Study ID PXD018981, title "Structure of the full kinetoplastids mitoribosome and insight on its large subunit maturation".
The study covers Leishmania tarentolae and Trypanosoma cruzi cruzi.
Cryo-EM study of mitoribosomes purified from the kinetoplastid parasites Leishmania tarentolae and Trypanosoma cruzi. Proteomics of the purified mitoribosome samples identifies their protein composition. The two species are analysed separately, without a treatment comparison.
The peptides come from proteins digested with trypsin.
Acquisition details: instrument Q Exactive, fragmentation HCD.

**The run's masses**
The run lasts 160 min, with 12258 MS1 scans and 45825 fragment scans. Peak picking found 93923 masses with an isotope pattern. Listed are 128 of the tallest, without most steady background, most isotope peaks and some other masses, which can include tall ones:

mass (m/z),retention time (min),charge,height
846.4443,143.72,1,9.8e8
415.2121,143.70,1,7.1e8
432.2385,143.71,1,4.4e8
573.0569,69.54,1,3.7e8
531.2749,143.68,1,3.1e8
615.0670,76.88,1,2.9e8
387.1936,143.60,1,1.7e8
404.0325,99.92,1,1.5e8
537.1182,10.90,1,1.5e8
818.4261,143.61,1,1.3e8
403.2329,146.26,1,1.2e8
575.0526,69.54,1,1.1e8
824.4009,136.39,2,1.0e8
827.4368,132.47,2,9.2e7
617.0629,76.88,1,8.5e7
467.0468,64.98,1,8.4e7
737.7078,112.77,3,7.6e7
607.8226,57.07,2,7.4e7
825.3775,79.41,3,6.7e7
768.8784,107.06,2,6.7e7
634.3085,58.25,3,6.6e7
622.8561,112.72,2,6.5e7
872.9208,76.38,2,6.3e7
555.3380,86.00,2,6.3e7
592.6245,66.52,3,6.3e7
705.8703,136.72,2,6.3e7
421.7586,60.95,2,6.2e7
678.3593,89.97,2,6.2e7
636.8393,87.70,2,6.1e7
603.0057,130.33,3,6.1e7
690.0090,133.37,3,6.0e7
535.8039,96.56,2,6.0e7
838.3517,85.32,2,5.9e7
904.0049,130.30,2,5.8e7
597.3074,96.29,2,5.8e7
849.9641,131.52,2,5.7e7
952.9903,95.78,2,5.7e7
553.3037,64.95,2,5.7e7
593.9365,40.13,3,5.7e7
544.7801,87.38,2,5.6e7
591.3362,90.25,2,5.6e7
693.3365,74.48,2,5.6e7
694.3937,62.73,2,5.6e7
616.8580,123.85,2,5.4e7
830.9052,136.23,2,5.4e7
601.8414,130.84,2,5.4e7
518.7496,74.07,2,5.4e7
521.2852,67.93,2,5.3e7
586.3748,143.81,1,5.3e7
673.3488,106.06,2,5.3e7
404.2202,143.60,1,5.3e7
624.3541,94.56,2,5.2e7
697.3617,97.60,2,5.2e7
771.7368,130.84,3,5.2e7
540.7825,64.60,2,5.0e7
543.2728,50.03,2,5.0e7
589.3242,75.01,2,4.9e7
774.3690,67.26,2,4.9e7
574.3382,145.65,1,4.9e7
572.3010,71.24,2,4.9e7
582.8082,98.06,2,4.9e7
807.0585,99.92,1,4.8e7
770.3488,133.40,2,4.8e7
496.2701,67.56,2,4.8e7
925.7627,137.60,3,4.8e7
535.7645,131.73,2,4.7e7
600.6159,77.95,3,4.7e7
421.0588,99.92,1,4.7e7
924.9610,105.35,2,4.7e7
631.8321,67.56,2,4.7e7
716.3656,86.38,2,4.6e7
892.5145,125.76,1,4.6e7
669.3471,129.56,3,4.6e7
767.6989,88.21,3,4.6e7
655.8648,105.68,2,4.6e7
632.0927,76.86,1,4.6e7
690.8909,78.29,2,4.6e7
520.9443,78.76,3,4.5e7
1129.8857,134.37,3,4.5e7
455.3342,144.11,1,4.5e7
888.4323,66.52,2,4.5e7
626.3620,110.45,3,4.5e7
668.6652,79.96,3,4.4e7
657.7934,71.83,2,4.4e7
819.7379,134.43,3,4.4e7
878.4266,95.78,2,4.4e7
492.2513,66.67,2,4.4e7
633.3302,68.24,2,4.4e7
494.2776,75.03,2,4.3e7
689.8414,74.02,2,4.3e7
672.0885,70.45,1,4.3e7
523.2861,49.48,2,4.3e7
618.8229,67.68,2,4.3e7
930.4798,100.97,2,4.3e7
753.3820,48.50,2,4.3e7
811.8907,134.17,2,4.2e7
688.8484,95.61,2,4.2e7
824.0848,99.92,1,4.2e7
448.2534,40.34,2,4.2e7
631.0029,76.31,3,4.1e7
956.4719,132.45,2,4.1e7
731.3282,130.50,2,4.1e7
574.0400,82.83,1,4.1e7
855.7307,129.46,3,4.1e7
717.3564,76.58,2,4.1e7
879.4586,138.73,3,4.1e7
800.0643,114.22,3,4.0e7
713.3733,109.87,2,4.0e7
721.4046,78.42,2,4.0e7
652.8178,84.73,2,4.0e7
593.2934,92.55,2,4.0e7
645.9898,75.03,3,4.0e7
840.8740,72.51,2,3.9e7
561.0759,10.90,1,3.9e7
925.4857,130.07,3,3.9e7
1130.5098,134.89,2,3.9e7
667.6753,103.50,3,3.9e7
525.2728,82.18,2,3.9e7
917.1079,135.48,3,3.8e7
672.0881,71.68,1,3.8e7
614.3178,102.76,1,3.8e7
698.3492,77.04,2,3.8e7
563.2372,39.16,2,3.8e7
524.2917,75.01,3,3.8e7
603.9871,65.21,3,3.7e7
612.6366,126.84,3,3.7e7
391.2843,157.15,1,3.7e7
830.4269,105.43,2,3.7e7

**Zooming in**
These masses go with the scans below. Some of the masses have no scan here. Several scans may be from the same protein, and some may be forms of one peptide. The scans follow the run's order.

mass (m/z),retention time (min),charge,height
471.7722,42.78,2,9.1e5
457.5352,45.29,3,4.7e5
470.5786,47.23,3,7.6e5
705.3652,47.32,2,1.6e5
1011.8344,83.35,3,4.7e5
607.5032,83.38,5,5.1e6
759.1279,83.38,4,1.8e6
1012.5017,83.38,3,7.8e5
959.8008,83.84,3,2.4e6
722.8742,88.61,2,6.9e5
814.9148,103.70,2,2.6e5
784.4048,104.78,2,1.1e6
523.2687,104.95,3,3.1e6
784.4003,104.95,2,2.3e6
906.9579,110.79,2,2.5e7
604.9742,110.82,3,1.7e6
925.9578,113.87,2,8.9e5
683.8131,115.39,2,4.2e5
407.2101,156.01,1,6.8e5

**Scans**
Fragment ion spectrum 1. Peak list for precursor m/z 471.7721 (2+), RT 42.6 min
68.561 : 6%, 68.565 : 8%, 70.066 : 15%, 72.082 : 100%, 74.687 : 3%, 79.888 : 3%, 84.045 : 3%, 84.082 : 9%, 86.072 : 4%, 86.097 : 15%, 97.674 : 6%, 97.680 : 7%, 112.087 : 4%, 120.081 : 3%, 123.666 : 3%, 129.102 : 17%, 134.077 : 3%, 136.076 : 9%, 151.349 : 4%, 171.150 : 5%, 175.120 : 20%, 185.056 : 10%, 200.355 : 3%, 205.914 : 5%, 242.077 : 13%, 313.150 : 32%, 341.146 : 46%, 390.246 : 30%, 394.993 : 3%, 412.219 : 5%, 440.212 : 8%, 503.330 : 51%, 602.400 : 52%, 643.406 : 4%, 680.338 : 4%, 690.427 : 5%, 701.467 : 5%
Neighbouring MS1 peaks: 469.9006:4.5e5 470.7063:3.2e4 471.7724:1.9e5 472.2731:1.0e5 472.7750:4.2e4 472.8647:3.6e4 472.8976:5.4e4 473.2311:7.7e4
Peptide call: SN(-nh3)GVVLSKR [fair, 75%]
Annotation:
- 72.082: imm(V)
- 602.400: y5
- 503.330: y4
- 341.146: b4
- 313.150: a4
- 390.246: y3
- 175.120: y1
- 86.097: imm(L/I)
- 242.077: b3
- 185.056: b2
- 84.082: imm(K-NH3)
- 440.212: b5
- 412.219: a5
- 701.467: y6
- 112.087: imm(R-NH3)

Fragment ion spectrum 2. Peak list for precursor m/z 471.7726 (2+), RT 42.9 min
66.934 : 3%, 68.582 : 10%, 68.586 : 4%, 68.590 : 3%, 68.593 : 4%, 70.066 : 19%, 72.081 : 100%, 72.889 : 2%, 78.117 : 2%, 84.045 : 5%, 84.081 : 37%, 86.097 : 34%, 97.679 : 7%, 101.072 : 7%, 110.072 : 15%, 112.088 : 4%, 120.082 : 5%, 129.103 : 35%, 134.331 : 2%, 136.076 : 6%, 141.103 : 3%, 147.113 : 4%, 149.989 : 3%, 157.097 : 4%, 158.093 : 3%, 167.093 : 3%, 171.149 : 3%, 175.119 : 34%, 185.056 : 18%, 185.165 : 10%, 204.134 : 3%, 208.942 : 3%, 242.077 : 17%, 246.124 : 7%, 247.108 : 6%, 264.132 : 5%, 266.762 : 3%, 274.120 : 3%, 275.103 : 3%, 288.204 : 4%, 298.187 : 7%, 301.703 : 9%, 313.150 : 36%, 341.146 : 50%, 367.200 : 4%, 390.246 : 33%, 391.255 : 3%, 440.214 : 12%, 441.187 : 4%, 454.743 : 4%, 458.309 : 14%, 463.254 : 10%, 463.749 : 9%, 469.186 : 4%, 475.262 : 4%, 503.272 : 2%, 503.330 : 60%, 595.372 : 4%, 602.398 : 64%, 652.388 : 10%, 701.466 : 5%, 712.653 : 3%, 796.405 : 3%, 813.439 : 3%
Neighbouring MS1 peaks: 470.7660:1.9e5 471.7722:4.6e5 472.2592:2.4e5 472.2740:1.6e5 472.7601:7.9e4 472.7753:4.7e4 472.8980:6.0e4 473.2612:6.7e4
Peptide call: SN(-nh3)GVVLSKR [fair, 75%]
Annotation:
- 72.081: imm(V)
- 602.398: y5
- 503.330: y4
- 341.146: b4
- 84.081: imm(K-NH3)
- 313.150: a4
- 129.103: internal-GV-CO
- 86.097: imm(L/I)
- 175.119: y1
- 390.246: y3
- 185.056: b2
- 242.077: b3
- 440.214: b5
- 463.254: precursor-NH3^2
- 301.703: y5^2
- 701.466: y6
- 157.097: internal-GV
- 112.088: imm(R-NH3)
- 158.093: y1-NH3

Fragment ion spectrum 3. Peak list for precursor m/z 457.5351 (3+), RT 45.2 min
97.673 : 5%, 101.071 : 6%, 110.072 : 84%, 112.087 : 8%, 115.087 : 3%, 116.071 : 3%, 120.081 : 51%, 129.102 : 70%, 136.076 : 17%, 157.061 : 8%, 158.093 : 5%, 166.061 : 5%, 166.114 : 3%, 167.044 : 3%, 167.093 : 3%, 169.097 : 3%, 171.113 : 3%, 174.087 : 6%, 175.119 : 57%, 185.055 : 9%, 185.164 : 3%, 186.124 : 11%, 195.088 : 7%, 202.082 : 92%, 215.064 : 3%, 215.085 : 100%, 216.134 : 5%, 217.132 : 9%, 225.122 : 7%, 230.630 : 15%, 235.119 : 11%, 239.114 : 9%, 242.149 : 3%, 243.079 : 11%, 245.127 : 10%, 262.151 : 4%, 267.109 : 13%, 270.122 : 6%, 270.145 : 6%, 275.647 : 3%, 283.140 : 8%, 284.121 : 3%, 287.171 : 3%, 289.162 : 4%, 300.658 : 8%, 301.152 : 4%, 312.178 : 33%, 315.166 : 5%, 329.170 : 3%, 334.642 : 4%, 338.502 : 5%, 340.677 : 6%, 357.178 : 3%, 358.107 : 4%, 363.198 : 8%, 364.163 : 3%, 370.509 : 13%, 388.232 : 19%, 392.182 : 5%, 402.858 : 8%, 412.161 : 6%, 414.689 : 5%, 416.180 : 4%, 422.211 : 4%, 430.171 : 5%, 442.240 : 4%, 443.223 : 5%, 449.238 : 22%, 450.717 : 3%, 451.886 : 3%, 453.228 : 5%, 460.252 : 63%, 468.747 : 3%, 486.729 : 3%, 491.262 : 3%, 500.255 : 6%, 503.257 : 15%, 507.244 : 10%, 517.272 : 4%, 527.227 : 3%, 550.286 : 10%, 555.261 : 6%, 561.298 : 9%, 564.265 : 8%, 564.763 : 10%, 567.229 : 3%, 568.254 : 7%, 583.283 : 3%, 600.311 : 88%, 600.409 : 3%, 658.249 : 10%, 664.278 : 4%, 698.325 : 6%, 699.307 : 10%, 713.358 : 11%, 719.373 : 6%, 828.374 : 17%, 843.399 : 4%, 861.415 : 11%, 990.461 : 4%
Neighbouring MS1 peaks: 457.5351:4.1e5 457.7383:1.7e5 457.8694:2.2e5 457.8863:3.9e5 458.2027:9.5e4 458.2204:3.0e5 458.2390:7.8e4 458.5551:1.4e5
Peptide call: C(pyrocam)VDGKDYTHHR [fair, 75%]
Annotation:
- 215.085: a2
- 110.072: imm(H)
- 175.119: y1
- 312.178: y2
- 449.238: y3
- 136.076: imm(Y)
- 828.374: y6
- 243.079: b2
- 564.763: y9^2
- 550.286: y4
- 507.244: y8^2
- 658.249: b6
- 112.087: imm(R-NH3)
- 225.122: y3^2
- 338.502: y8^3
- 158.093: y1-NH3
- 414.689: y6^2
- 416.180: internal-DGKD
- 301.152: internal-DGK
- 358.107: b3
- 275.647: y4^2
- 357.178: y5^2

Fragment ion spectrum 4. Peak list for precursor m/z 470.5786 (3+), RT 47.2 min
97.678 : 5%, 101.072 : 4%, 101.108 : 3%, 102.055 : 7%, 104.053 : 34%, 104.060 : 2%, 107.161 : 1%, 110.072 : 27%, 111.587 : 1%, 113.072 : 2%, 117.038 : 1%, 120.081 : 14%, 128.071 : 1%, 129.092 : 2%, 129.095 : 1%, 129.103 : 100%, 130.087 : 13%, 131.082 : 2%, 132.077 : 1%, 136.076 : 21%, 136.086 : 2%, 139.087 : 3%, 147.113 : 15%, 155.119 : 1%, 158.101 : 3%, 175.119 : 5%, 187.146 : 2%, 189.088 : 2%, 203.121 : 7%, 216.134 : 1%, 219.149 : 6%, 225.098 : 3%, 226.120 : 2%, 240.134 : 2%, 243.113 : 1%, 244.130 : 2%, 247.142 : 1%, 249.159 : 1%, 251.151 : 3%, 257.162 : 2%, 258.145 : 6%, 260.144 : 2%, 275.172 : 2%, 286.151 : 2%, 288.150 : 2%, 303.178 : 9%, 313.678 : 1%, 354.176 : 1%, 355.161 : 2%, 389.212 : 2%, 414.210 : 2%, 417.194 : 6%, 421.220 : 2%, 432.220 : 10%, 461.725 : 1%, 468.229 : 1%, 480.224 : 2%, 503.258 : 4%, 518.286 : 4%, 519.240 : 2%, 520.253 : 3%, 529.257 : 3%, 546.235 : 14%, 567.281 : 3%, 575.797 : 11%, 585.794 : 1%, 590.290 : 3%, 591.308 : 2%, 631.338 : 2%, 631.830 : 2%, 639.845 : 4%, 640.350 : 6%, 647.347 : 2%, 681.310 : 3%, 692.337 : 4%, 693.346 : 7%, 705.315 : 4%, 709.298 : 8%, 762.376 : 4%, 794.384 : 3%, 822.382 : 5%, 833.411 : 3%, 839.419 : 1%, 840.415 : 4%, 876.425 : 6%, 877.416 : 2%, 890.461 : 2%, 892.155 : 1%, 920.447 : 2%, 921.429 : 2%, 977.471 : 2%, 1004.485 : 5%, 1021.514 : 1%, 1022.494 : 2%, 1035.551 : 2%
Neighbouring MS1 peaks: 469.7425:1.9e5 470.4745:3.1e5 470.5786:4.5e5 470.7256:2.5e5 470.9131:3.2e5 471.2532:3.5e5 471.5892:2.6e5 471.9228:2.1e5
Peptide call: MKDTFRLENQK [firm, 99%]
Annotation:
- 129.103: y1-H2O
- 104.053: imm(M)
- 147.113: y1
- 120.081: imm(F)
- 130.087: y1-NH3
- 575.797: y9^2
- 102.055: imm(E)
- 258.145: y2-NH3
- 640.350: y10^2+i
- 1004.485: b8-NH3
- 639.845: y10^2
- 101.072: imm(Q)
- 518.286: y8^2
- 101.108: imm(K)
- 520.253: internal-DTFR
- 567.281: y9-NH3^2
- 389.212: y3
- 275.172: y2
- 631.338: y5
- 260.144: b2
- 1035.551: y8
- 257.162: y2-H2O
- 1021.514: b8
- 243.113: b2-NH3

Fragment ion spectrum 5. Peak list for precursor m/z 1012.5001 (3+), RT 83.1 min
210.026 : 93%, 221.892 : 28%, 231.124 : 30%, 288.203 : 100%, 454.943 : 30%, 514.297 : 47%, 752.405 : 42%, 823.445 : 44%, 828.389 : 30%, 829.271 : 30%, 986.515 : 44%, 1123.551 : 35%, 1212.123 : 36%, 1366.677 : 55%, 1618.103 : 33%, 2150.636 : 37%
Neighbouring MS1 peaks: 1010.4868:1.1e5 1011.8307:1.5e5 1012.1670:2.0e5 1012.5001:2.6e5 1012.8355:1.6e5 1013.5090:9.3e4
Peptide call: RMAAHFNQTPQANSLAATHYAHTPELR via the M+2 peak [fair, 70%]; alternatively RMAAHFNQTPQAN(deam)SLAATHYAHTPELR via the M+1 peak [speculative, 10%]
A deamidated peptide is hard to tell from a heavier isotope of the unmodified one.
Annotation (first sequence):
- 288.203: y2
- 1366.677: y12
- 514.297: y4
- 986.515: y8
- 823.445: y7
- 752.405: y6
- 1123.551: y9
- 828.389: b7

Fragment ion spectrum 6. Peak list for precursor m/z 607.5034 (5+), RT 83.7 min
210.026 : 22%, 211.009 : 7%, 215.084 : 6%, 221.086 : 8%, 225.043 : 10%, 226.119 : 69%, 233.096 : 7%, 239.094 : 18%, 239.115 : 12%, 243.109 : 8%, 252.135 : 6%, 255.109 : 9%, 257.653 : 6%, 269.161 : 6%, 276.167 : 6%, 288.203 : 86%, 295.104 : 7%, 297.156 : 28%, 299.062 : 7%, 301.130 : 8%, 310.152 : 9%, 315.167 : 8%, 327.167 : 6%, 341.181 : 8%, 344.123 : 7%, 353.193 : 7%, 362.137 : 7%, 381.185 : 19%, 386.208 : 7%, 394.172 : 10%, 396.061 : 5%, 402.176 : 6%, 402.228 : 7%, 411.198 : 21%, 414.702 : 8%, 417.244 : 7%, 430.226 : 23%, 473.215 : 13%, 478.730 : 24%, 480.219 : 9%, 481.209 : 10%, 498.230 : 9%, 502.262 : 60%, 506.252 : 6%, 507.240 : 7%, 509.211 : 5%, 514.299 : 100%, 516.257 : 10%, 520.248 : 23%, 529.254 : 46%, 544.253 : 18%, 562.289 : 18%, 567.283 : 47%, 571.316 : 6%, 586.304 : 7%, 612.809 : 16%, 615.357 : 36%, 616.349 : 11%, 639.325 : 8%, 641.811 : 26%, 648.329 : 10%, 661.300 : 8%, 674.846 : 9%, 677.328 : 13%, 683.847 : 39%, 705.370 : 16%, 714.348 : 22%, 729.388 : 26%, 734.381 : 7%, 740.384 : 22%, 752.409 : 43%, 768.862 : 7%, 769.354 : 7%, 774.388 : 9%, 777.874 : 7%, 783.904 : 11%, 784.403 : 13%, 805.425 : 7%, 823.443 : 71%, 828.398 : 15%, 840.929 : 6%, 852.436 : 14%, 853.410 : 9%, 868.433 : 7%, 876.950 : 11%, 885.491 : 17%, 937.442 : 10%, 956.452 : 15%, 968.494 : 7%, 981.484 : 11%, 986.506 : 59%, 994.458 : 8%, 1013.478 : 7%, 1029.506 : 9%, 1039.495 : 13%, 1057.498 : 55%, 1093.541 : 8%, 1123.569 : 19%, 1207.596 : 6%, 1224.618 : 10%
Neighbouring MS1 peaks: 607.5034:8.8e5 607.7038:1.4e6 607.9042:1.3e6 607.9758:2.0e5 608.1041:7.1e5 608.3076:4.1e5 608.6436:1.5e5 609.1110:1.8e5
Peptide call: RMAAHFNQTPQANSLAATHYAHTPELR [firm, 99%]
Annotation:
- 514.299: y4
- 288.203: y2
- 823.443: y7
- 226.119: internal-PQ
- 986.506: y8
- 1057.498: b9
- 567.283: b5
- 529.254: b9^2
- 752.409: y6
- 683.847: y12^2
- 297.156: internal-PQA
- 641.811: b11^2
- 478.730: b8^2
- 520.248: b9-H2O^2
- 430.226: b4
- 740.384: y13^2
- 714.348: b6
- 411.198: internal-PQAN
- 1123.569: y9
- 381.185: internal-AATH
- 562.289: y9^2
- 612.809: y10^2
- 828.398: b7
- 956.452: b8
- 473.215: internal-ATHY
- 1039.495: b9-H2O
- 677.328: b12^2
- 784.403: y14^2+i
- 239.115: internal-TH
- 783.904: y14^2
- 648.329: y11^2
- 1224.618: y10
- 498.230: internal-PQANS
- 1029.506: a9
- 674.846: y12-H2O^2
- 310.152: internal-ATH
- 414.702: b7^2
- 639.325: y11-H2O^2
- 315.167: internal-NSL
- 341.181: b3-H2O
- 301.130: internal-HY
- 243.109: internal-NQ
- 768.862: b14-H2O^2
- 777.874: b14^2
- 402.228: a4
- 417.244: y3
- 769.354: b14-NH3^2
- 968.494: y8-H2O
- 805.425: y7-H2O
- 840.929: y15^2
- 327.167: internal-QTP
- 257.653: y4^2
- 1207.596: y10-NH3
- 402.176: internal-THY

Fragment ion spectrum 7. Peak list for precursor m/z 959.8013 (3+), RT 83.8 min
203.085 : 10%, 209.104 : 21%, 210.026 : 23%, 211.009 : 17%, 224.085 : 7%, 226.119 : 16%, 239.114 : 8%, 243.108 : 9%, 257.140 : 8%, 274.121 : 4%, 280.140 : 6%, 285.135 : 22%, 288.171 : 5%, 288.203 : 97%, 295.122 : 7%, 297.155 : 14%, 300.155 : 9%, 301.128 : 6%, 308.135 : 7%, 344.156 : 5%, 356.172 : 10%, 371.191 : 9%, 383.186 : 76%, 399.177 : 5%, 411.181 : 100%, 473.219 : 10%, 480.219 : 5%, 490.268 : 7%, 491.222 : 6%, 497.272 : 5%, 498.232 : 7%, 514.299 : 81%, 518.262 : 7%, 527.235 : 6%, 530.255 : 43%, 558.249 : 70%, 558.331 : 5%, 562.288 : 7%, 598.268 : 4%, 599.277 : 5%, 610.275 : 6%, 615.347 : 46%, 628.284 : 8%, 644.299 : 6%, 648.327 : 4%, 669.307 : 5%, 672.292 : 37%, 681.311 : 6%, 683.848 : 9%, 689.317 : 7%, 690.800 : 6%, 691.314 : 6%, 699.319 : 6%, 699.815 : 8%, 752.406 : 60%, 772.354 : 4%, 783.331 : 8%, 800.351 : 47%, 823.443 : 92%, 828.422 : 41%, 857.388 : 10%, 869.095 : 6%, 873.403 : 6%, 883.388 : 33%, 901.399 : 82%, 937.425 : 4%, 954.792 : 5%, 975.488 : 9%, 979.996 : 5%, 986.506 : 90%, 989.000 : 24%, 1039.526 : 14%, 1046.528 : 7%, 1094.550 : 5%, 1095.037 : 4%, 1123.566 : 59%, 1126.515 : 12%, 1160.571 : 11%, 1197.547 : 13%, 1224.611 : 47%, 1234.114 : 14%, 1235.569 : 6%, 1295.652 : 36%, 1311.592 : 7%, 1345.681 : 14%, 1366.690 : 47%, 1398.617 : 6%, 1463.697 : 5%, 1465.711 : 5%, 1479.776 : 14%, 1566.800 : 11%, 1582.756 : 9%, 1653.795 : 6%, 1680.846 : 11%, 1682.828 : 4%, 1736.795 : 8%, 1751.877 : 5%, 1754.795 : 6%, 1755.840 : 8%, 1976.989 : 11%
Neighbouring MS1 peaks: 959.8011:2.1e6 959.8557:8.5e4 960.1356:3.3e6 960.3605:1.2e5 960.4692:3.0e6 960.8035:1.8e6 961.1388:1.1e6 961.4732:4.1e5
Against scan 6, this peptide measures about 156.10 Da lighter. Recurring here: that scan's y6, y7, y8, y9, y9^2, y10, y11^2 and y12^2. Shifted by that mass: scan 6's b4 to 274.121 (b3 here), b5 to 411.181 (b4 here), b6 to 558.249 (b5 here), b7 to 672.292 (b6 here), b8 to 800.351 (b7 here).
Peptide call: MAAHFNQTPQANSLAATHYAHTPELR [firm, 99%]
Annotation:
- 411.181: b4
- 288.203: y2
- 823.443: y7
- 986.506: y8
- 901.399: b8
- 514.299: y4
- 383.186: a4
- 558.249: b5
- 752.406: y6
- 1123.566: y9
- 800.351: b7
- 1224.611: y10
- 1366.690: y12
- 615.347: y5
- 530.255: a5
- 672.292: b6
- 1295.652: y11
- 883.388: b8-H2O
- 989.000: y18^2
- 285.135: internal-HF
- 209.104: internal-AH
- 226.119: internal-PQ
- 1234.114: y22^2
- 1039.526: y19^2
- 1479.776: y13
- 297.155: internal-PQA
- 1197.547: b11
- 1126.515: b10
- 1160.571: y21^2
- 1566.800: y14
- 1680.846: y15
- 1976.989: y18
- 356.172: internal-AHF
- 203.085: b2
- 683.848: y12^2
- 1582.756: b15
- 243.108: internal-NQ
- 257.140: internal-HF-CO
- 699.815: b13^2
- 239.114: internal-TH
- 783.331: b7-NH3
- 498.232: internal-PQANS
- 562.288: y9^2
- 1311.592: b12
- 527.235: internal-HFNQ
- 491.222: internal-FNQT
- 301.128: internal-HY
- 1653.795: b16
- 873.403: a8
- 280.140: internal-AAH
- 644.299: a6
- 1398.617: b13
- 1751.877: y16
- 399.177: internal-HFN
- 497.272: y4-NH3
- 344.156: internal-NQT
- 599.277: b11^2
- 1094.550: y20-H2O^2
- 979.996: y18-H2O^2
- 274.121: b3
- 648.327: y11^2
- 1095.037: y20-NH3^2
- 772.354: a7

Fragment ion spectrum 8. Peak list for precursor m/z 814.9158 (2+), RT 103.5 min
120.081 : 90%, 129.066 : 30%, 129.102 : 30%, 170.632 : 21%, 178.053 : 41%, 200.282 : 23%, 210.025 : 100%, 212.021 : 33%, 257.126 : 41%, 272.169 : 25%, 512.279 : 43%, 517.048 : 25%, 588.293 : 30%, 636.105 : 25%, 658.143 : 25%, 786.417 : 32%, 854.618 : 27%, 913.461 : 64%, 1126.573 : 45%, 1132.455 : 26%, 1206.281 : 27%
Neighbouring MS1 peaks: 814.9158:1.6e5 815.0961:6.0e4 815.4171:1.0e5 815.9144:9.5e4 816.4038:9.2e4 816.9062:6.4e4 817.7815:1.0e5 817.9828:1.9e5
Peptide call: AGQFVNVVPEGMQPR [good, 90%]
Annotation:
- 120.081: imm(F)
- 913.461: y8
- 1126.573: y10
- 257.126: b3
- 129.066: b2
- 588.293: y5
- 272.169: y2

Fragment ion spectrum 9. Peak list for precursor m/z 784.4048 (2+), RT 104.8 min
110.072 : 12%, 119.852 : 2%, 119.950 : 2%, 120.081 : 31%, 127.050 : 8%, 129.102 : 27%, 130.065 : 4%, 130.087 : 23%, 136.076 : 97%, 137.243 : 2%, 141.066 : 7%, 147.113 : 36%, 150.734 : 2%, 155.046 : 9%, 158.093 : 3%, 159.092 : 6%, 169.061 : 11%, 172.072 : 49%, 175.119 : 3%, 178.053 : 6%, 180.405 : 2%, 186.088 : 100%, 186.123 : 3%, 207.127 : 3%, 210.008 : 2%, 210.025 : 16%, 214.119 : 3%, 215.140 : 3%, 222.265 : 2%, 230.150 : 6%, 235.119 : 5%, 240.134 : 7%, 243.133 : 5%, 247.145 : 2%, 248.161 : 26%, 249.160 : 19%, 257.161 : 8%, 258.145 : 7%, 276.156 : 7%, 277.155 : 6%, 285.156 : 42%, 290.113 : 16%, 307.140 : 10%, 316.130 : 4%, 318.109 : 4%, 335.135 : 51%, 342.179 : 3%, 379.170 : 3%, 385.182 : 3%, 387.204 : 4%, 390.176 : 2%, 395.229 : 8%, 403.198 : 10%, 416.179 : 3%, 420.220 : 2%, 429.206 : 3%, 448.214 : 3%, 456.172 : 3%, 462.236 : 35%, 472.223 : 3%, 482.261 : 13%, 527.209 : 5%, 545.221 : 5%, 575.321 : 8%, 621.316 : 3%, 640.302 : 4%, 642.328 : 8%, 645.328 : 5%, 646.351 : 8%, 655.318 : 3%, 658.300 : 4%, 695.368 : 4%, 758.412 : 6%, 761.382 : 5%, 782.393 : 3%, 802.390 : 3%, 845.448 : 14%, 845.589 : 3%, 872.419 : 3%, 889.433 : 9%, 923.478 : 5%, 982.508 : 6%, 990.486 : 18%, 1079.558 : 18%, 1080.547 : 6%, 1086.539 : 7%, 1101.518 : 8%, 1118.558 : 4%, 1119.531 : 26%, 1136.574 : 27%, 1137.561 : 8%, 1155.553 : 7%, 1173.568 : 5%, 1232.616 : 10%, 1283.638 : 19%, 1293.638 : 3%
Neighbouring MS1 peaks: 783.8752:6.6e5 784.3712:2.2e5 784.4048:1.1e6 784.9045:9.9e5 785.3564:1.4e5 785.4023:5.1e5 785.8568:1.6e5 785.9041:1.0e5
Peptide call: ANVFGPHSLYSFTK [good, 90%]
Annotation:
- 186.088: b2
- 136.076: imm(Y)
- 285.156: b3
- 147.113: y1
- 462.236: b9^2
- 120.081: imm(F)
- 1136.574: y10
- 129.102: y1-H2O
- 248.161: y2
- 1119.531: y10-NH3
- 130.087: y1-NH3
- 249.160: internal-LY-CO
- 1283.638: y11
- 1079.558: y9
- 845.448: y7
- 482.261: y4
- 110.072: imm(H)
- 169.061: b2-NH3
- 257.161: a3
- 642.328: y11^2
- 395.229: y3
- 1155.553: b11-H2O
- 1086.539: b10
- 982.508: y8
- 277.155: internal-LY
- 230.150: y2-H2O
- 758.412: y6
- 235.119: internal-PH
- 923.478: b9
- 1173.568: b11
- 645.328: y5
- 1118.558: y10-H2O
- 186.123: internal-NV-CO
- 214.119: internal-NV
- 472.223: b5-NH3
- 158.093: a2
- 379.170: internal-GPHS
- 247.145: internal-VF

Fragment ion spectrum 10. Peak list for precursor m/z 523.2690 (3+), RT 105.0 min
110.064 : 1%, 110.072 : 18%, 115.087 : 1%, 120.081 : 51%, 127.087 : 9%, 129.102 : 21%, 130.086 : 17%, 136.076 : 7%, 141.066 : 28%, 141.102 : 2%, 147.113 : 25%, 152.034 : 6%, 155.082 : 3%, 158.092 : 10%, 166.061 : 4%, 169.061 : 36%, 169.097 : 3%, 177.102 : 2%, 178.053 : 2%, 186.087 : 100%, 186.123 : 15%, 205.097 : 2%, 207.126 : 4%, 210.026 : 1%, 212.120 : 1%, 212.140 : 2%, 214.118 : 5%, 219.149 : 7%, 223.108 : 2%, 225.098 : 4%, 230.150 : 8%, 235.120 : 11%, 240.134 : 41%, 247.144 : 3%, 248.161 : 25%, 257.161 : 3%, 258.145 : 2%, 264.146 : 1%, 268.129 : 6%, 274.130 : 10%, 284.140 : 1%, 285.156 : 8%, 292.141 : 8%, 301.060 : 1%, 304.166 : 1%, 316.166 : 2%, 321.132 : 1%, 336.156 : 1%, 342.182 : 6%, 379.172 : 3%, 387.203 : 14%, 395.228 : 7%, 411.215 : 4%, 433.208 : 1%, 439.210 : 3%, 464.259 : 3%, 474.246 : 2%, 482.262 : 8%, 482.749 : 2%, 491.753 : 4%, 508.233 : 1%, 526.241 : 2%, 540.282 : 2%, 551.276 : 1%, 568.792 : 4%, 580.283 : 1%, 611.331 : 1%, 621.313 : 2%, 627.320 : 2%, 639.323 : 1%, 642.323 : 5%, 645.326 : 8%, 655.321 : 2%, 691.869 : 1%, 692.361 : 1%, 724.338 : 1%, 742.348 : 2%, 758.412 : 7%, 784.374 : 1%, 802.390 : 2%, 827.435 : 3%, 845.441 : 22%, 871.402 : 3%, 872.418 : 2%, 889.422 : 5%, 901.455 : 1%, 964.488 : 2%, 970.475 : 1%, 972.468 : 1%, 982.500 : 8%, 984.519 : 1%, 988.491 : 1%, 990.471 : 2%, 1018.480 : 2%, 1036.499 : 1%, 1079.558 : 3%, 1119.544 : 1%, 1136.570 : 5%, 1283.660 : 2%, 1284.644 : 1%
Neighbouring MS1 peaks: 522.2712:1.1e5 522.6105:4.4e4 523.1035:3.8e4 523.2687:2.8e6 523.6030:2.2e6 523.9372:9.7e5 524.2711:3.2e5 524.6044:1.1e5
Same neutral mass as scan 9, in a different charge state and at about the same time. The peaks in common include scan 9's y4, y5, y6, y7, y8, y9, y10 and y11^2.
Peptide call: ANVFGPHSLYSFTK [firm, 99%]
Annotation:
- 186.087: b2
- 120.081: imm(F)
- 169.061: b2-NH3
- 248.161: y2
- 147.113: y1
- 845.441: y7
- 129.102: y1-H2O
- 110.072: imm(H)
- 130.086: y1-NH3
- 186.123: internal-NV-CO
- 235.120: internal-PH
- 158.092: a2
- 127.087: internal-GP-CO
- 982.500: y8
- 285.156: b3
- 292.141: internal-GPH
- 482.262: y4
- 645.326: y5
- 230.150: y2-H2O
- 136.076: imm(Y)
- 219.149: internal-VF-CO
- 758.412: y6
- 395.228: y3
- 268.129: b3-NH3
- 642.323: y11^2
- 1136.570: y10
- 214.118: internal-NV
- 491.753: y8^2
- 568.792: y10^2
- 207.126: internal-PH-CO
- 225.098: internal-HS
- 439.210: internal-FGPH
- 155.082: internal-GP
- 257.161: a3
- 1079.558: y9
- 827.435: y7-H2O
- 379.172: internal-GPHS
- 247.144: internal-VF
- 540.282: y9^2
- 482.749: y8-H2O^2
- 964.488: y8-H2O
- 205.097: internal-FG
- 627.320: y5-H2O
- 177.102: internal-FG-CO
- 304.166: internal-VFG
- 1119.544: y10-NH3
- 336.156: internal-SFT

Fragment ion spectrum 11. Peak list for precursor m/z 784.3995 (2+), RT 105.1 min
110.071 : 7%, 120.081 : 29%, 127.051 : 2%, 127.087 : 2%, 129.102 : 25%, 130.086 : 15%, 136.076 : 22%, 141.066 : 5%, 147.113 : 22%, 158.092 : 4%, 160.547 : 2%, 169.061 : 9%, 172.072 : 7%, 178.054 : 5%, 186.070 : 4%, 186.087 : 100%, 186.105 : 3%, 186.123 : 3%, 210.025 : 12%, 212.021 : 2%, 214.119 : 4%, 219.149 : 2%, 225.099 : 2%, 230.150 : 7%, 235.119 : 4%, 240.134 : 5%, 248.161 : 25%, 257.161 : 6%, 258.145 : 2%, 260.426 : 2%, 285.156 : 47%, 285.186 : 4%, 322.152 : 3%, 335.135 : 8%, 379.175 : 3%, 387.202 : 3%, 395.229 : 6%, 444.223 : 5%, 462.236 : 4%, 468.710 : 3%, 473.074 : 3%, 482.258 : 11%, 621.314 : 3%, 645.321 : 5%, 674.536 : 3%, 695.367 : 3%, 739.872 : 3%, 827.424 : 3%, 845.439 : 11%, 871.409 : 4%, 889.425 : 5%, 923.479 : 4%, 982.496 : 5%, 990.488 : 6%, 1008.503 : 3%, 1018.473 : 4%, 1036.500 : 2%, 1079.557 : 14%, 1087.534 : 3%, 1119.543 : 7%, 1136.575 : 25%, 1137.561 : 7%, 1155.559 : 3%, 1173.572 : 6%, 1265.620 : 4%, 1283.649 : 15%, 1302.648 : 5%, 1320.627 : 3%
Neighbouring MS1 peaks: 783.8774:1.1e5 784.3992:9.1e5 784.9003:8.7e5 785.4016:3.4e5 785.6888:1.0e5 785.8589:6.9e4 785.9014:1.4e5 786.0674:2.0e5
The same neutral mass as scan 10, in a different charge state and at about the same time. Shared peaks include that scan's y2, y3, y4, y5, y7, y8, y9 and y10.
Peptide call: ANVFGPHSLYSFTK [firm, 99%]
Annotation:
- 186.087: b2
- 285.156: b3
- 120.081: imm(F)
- 1136.575: y10
- 248.161: y2
- 129.102: y1-H2O
- 147.113: y1
- 136.076: imm(Y)
- 1283.649: y11
- 130.086: y1-NH3
- 1079.557: y9
- 482.258: y4
- 845.439: y7
- 169.061: b2-NH3
- 110.071: imm(H)
- 1119.543: y10-NH3
- 230.150: y2-H2O
- 1173.572: b11
- 257.161: a3
- 395.229: y3
- 982.496: y8
- 645.321: y5
- 1302.648: b12-H2O
- 214.119: internal-NV
- 158.092: a2
- 923.479: b9
- 235.119: internal-PH
- 462.236: b9^2
- 1265.620: y11-H2O
- 1155.559: b11-H2O
- 827.424: y7-H2O
- 186.123: internal-NV-CO
- 739.872: y13-H2O^2
- 379.175: internal-GPHS
- 1320.627: b12
- 322.152: internal-PHS
- 225.099: internal-HS

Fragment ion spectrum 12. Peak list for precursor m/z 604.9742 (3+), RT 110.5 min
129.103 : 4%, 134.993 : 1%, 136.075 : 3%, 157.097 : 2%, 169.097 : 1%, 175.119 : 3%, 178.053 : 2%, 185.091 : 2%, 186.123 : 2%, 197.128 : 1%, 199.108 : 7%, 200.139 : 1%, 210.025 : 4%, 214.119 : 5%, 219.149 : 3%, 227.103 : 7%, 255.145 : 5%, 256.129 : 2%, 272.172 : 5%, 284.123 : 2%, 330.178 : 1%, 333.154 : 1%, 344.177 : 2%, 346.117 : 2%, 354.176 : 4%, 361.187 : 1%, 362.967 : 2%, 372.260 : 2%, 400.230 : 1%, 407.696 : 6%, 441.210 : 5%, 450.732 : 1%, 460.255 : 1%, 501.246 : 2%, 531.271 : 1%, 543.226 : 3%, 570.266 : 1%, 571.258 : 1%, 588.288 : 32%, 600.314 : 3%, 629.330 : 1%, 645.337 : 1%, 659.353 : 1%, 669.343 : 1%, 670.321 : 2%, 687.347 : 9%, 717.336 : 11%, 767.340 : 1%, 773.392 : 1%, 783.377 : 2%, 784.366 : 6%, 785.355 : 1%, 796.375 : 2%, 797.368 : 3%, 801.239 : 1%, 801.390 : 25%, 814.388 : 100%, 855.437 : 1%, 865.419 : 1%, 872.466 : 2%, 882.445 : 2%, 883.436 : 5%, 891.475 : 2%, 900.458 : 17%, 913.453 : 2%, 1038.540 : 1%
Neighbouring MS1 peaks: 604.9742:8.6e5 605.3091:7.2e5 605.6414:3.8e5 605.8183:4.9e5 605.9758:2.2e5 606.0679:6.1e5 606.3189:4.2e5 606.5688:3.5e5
Against scan 8, this peptide measures about 184.08 Da heavier. Recurring here: that scan's y2 and y8. Moved by the same mass: scan 8's b3 to 441.210 (b5 here).
Peptide call: SPAGQFVNVVPEGMQPR [firm, 99%]
Annotation:
- 814.388: y7
- 801.390: b8
- 900.458: b9
- 717.336: y6
- 687.347: b7
- 199.108: internal-PE-CO
- 227.103: internal-PE
- 784.366: b8-NH3
- 407.696: y7^2
- 441.210: b5
- 272.172: y2
- 214.119: internal-VN
- 255.145: y2-NH3
- 883.436: b9-NH3
- 354.176: internal-PAGQ
- 175.119: y1
- 600.314: internal-PAGQFV
- 797.368: y7-NH3
- 543.226: internal-PEGMQ
- 882.445: b9-H2O
- 284.123: internal-PEG
- 796.375: y7-H2O
- 157.097: a2
- 501.246: internal-PAGQF
- 872.466: a9
- 783.377: b8-H2O
- 670.321: b7-NH3
- 913.453: y8
- 185.091: b2
- 256.129: b3
- 361.187: internal-FVN
- 659.353: a7
- 570.266: b6-H2O
- 531.271: y4
- 400.230: y3
- 773.392: a8
- 197.128: internal-VP
- 169.097: internal-PA
- 460.255: internal-FVNV
- 333.154: internal-GQF
Probably co-isolated: GKESLNPVC(cam)NALVFPYC(cam)VPKK, 4+, precursor 605.82. Ions: b2 186.123, y3 372.260, b6 629.330, y7 891.475, y8 1038.540

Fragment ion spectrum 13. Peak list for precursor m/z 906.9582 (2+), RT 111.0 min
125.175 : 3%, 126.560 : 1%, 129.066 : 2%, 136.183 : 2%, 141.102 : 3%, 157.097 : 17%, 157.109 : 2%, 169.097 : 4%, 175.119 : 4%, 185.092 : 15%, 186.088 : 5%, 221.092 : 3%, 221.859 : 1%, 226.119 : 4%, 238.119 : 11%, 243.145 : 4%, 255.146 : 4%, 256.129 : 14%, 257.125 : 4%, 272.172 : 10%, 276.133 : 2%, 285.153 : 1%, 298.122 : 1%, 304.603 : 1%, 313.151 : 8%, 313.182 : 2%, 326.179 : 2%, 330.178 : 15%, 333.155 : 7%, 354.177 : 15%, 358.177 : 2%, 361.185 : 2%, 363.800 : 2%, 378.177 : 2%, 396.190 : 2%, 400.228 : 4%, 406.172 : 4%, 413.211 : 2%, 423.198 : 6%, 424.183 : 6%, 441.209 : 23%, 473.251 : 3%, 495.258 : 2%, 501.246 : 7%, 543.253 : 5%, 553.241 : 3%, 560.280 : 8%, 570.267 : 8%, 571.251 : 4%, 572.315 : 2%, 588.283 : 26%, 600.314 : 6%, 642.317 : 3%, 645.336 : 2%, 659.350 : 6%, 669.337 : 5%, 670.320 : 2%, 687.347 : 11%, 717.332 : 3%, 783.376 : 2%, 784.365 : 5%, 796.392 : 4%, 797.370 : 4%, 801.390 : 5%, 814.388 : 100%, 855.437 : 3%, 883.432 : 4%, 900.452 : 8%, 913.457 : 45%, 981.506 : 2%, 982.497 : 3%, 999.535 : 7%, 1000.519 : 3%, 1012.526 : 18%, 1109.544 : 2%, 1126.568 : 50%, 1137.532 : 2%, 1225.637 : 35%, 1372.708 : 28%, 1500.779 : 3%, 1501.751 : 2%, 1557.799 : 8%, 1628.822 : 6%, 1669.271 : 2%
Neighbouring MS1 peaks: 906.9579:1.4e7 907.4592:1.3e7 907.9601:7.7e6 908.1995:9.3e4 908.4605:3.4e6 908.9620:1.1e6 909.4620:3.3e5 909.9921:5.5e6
Same neutral mass as scan 12, in a different charge state and at about the same time. Recurring here: scan 12's b8, b9, y1, y2, y3, y6, y7 and y8.
Peptide call: SPAGQFVNVVPEGMQPR [firm, 99%]
Annotation:
- 814.388: y7
- 1126.568: y10
- 913.457: y8
- 1372.708: y12
- 588.283: b6
- 441.209: b5
- 1012.526: y9
- 157.097: a2
- 354.177: internal-PAGQ
- 185.092: b2
- 256.129: b3
- 238.119: b3-H2O
- 687.347: b7
- 272.172: y2
- 560.280: a6
- 313.151: b4
- 570.267: b6-H2O
- 1557.799: y14
- 900.452: b9
- 999.535: b10
- 333.155: internal-GQF
- 501.246: internal-PAGQF
- 659.350: a7
- 1628.822: y15
- 424.183: b5-NH3
- 600.314: internal-PAGQFV
- 423.198: b5-H2O
- 669.337: b7-H2O
- 784.365: b8-NH3
- 801.390: b8
- 186.088: internal-GQ
- 169.097: internal-PA
- 400.228: y3
- 883.432: b9-NH3
- 571.251: b6-NH3
- 255.146: y2-NH3
- 257.125: internal-AGQ
- 226.119: internal-QP
- 175.119: y1
- 141.102: internal-PA-CO
- 982.497: b10-NH3
- 717.332: y6
- 670.320: b7-NH3
- 1109.544: y10-NH3
- 783.376: b8-H2O
- 157.109: y1-H2O
- 129.066: internal-AG
- 361.185: internal-FVN
- 276.133: internal-QF
- 413.211: a5
- 285.153: a4

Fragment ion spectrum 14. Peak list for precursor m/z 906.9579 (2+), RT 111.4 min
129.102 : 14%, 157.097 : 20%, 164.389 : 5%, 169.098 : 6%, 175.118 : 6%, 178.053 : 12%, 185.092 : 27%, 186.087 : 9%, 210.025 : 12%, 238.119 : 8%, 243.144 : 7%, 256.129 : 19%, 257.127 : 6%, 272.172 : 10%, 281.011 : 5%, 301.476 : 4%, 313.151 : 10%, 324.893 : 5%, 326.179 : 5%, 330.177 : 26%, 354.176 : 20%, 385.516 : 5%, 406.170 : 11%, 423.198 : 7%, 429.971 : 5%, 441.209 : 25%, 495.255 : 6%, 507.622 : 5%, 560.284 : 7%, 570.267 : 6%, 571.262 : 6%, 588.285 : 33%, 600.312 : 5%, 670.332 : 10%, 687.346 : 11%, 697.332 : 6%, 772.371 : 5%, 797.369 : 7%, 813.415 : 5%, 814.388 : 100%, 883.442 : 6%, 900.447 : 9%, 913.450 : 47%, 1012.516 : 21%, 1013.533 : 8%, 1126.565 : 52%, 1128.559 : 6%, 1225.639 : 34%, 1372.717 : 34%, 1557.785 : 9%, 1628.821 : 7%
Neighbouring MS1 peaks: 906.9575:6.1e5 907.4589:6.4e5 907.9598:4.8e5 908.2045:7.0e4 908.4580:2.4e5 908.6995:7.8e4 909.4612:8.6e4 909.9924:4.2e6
Same neutral mass as scan 12, in a different charge state. The peaks in common include that scan's b3, b5, b7, b9, y1, y2, y7 and y8.
Peptide call: SPAGQFVNVVPEGMQPR [firm, 99%]
Annotation:
- 814.388: y7
- 1126.565: y10
- 913.450: y8
- 1372.717: y12
- 588.285: b6
- 185.092: b2
- 441.209: b5
- 1012.516: y9
- 157.097: a2
- 354.176: internal-PAGQ
- 256.129: b3
- 687.346: b7
- 272.172: y2
- 313.151: b4
- 1557.785: y14
- 900.447: b9
- 186.087: internal-GQ
- 238.119: b3-H2O
- 1628.821: y15
- 797.369: y7-NH3
- 560.284: a6
- 423.198: b5-H2O
- 883.442: b9-NH3
- 570.267: b6-H2O
- 175.118: y1
- 257.127: internal-AGQ
- 169.098: internal-PA
- 600.312: internal-PAGQFV

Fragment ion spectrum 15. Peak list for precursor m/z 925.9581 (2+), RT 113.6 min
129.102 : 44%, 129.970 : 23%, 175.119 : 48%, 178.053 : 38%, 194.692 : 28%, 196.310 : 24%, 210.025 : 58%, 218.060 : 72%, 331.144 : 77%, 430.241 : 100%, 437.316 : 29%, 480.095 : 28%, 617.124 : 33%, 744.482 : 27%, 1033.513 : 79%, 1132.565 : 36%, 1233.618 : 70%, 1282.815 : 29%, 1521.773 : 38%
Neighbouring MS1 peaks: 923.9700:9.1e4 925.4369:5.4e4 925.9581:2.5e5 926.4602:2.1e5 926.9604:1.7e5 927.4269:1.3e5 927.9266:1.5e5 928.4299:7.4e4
Peptide call: C(cam)GITSVTVNFDQVPSAR [good, 90%]
Annotation:
- 430.241: y4
- 1033.513: y9
- 331.144: b3
- 218.060: b2
- 1233.618: y11
- 175.119: y1
- 1132.565: y10

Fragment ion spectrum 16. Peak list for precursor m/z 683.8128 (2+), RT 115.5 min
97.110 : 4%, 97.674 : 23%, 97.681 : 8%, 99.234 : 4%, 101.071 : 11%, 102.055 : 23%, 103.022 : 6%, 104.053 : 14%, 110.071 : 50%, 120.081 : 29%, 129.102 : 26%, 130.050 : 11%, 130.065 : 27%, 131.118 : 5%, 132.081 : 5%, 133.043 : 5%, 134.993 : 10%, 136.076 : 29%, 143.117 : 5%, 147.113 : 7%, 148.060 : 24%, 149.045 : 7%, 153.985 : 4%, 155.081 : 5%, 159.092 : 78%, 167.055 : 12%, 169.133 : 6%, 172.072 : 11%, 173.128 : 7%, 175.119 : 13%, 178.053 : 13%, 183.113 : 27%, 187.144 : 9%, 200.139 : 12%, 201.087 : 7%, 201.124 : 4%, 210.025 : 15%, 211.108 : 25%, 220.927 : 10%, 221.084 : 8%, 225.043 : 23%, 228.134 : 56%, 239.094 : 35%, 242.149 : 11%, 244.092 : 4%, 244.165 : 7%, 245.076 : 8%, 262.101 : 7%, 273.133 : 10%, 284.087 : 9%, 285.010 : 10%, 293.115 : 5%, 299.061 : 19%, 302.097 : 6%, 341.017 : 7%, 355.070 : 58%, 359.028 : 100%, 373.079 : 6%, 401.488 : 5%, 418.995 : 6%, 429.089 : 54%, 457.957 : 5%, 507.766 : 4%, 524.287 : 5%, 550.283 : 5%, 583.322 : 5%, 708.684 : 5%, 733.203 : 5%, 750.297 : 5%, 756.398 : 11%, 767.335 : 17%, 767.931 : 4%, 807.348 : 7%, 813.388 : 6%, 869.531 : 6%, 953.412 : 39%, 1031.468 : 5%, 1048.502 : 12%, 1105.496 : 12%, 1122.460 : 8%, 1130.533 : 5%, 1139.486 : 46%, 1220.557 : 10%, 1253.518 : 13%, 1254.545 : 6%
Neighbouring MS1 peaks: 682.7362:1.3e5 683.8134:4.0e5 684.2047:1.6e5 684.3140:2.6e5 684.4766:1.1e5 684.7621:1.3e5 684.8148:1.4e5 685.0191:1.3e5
Peptide call: LNWWRYEGNE [firm, 99%]
Annotation:
- 159.092: imm(W)
- 228.134: b2
- 1139.486: y8
- 953.412: y7
- 136.076: imm(Y)
- 211.108: b2-NH3
- 148.060: y1
- 102.055: imm(E)
- 767.335: y6
- 1253.518: y9
- 1048.502: b7
- 200.139: a2
- 756.398: b5
- 130.050: y1-H2O
- 1122.460: y8-NH3
- 245.076: y2-NH3
- 262.101: y2
- 302.097: y3-NH3
- 1031.468: b7-NH3
- 750.297: y6-NH3
- 244.092: y2-H2O

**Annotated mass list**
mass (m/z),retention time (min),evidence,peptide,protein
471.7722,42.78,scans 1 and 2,SN(-nh3)GVVLSKR (uncertain),"Uncharacterized protein (A0A640KN77), if the peptide is right"
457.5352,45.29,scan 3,C(pyrocam)VDGKDYTHHR (uncertain),"Uncharacterized protein (A0A640KN77), if the peptide is right"
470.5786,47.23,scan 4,MKDTFRLENQK,Uncharacterized protein (A0A640KN77)
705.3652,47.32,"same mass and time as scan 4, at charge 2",MKDTFRLENQK,Uncharacterized protein (A0A640KN77)
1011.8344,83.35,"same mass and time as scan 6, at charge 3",RMAAHFNQTPQANSLAATHYAHTPELR,Uncharacterized protein (A0A640KEM1)
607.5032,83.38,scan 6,RMAAHFNQTPQANSLAATHYAHTPELR,Uncharacterized protein (A0A640KEM1)
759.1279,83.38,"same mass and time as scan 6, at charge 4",RMAAHFNQTPQANSLAATHYAHTPELR,Uncharacterized protein (A0A640KEM1)
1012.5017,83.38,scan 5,RMAAHFNQTPQANSLAATHYAHTPELR via the M+2 peak (uncertain),"Uncharacterized protein (A0A640KEM1), if the peptide is right"
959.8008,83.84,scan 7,MAAHFNQTPQANSLAATHYAHTPELR,Uncharacterized protein (A0A640KEM1)
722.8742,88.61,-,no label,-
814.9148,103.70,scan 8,AGQFVNVVPEGMQPR,Uncharacterized protein (A0A640KEM1)
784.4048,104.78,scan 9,ANVFGPHSLYSFTK,Uncharacterized protein (A0A640KN77)
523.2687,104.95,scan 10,ANVFGPHSLYSFTK,Uncharacterized protein (A0A640KN77)
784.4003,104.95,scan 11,ANVFGPHSLYSFTK,Uncharacterized protein (A0A640KN77)
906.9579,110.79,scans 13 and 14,SPAGQFVNVVPEGMQPR,Uncharacterized protein (A0A640KEM1)
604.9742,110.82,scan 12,SPAGQFVNVVPEGMQPR,Uncharacterized protein (A0A640KEM1)
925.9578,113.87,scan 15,C(cam)GITSVTVNFDQVPSAR,Uncharacterized protein (A0A640KN77)
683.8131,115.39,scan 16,LNWWRYEGNE,Uncharacterized protein (A0A640KN77)
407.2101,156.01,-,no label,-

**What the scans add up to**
- Scans 4, 9, 10, 11, 15 and 16: 4 peptides of Uncharacterized protein (LtaPh_2503900, A0A640KN77). These scans cover residues 4-17, 33-43, 61-77 and 115-124 of its 124 residues. Scans 1, 2 and 3 may belong here too.
- Scans 6, 7, 8, 12, 13 and 14: 4 peptides of Uncharacterized protein (LtaPh_0805500, A0A640KEM1). These scans cover residues 27-70 of its 276 residues. Scan 5 may belong here too.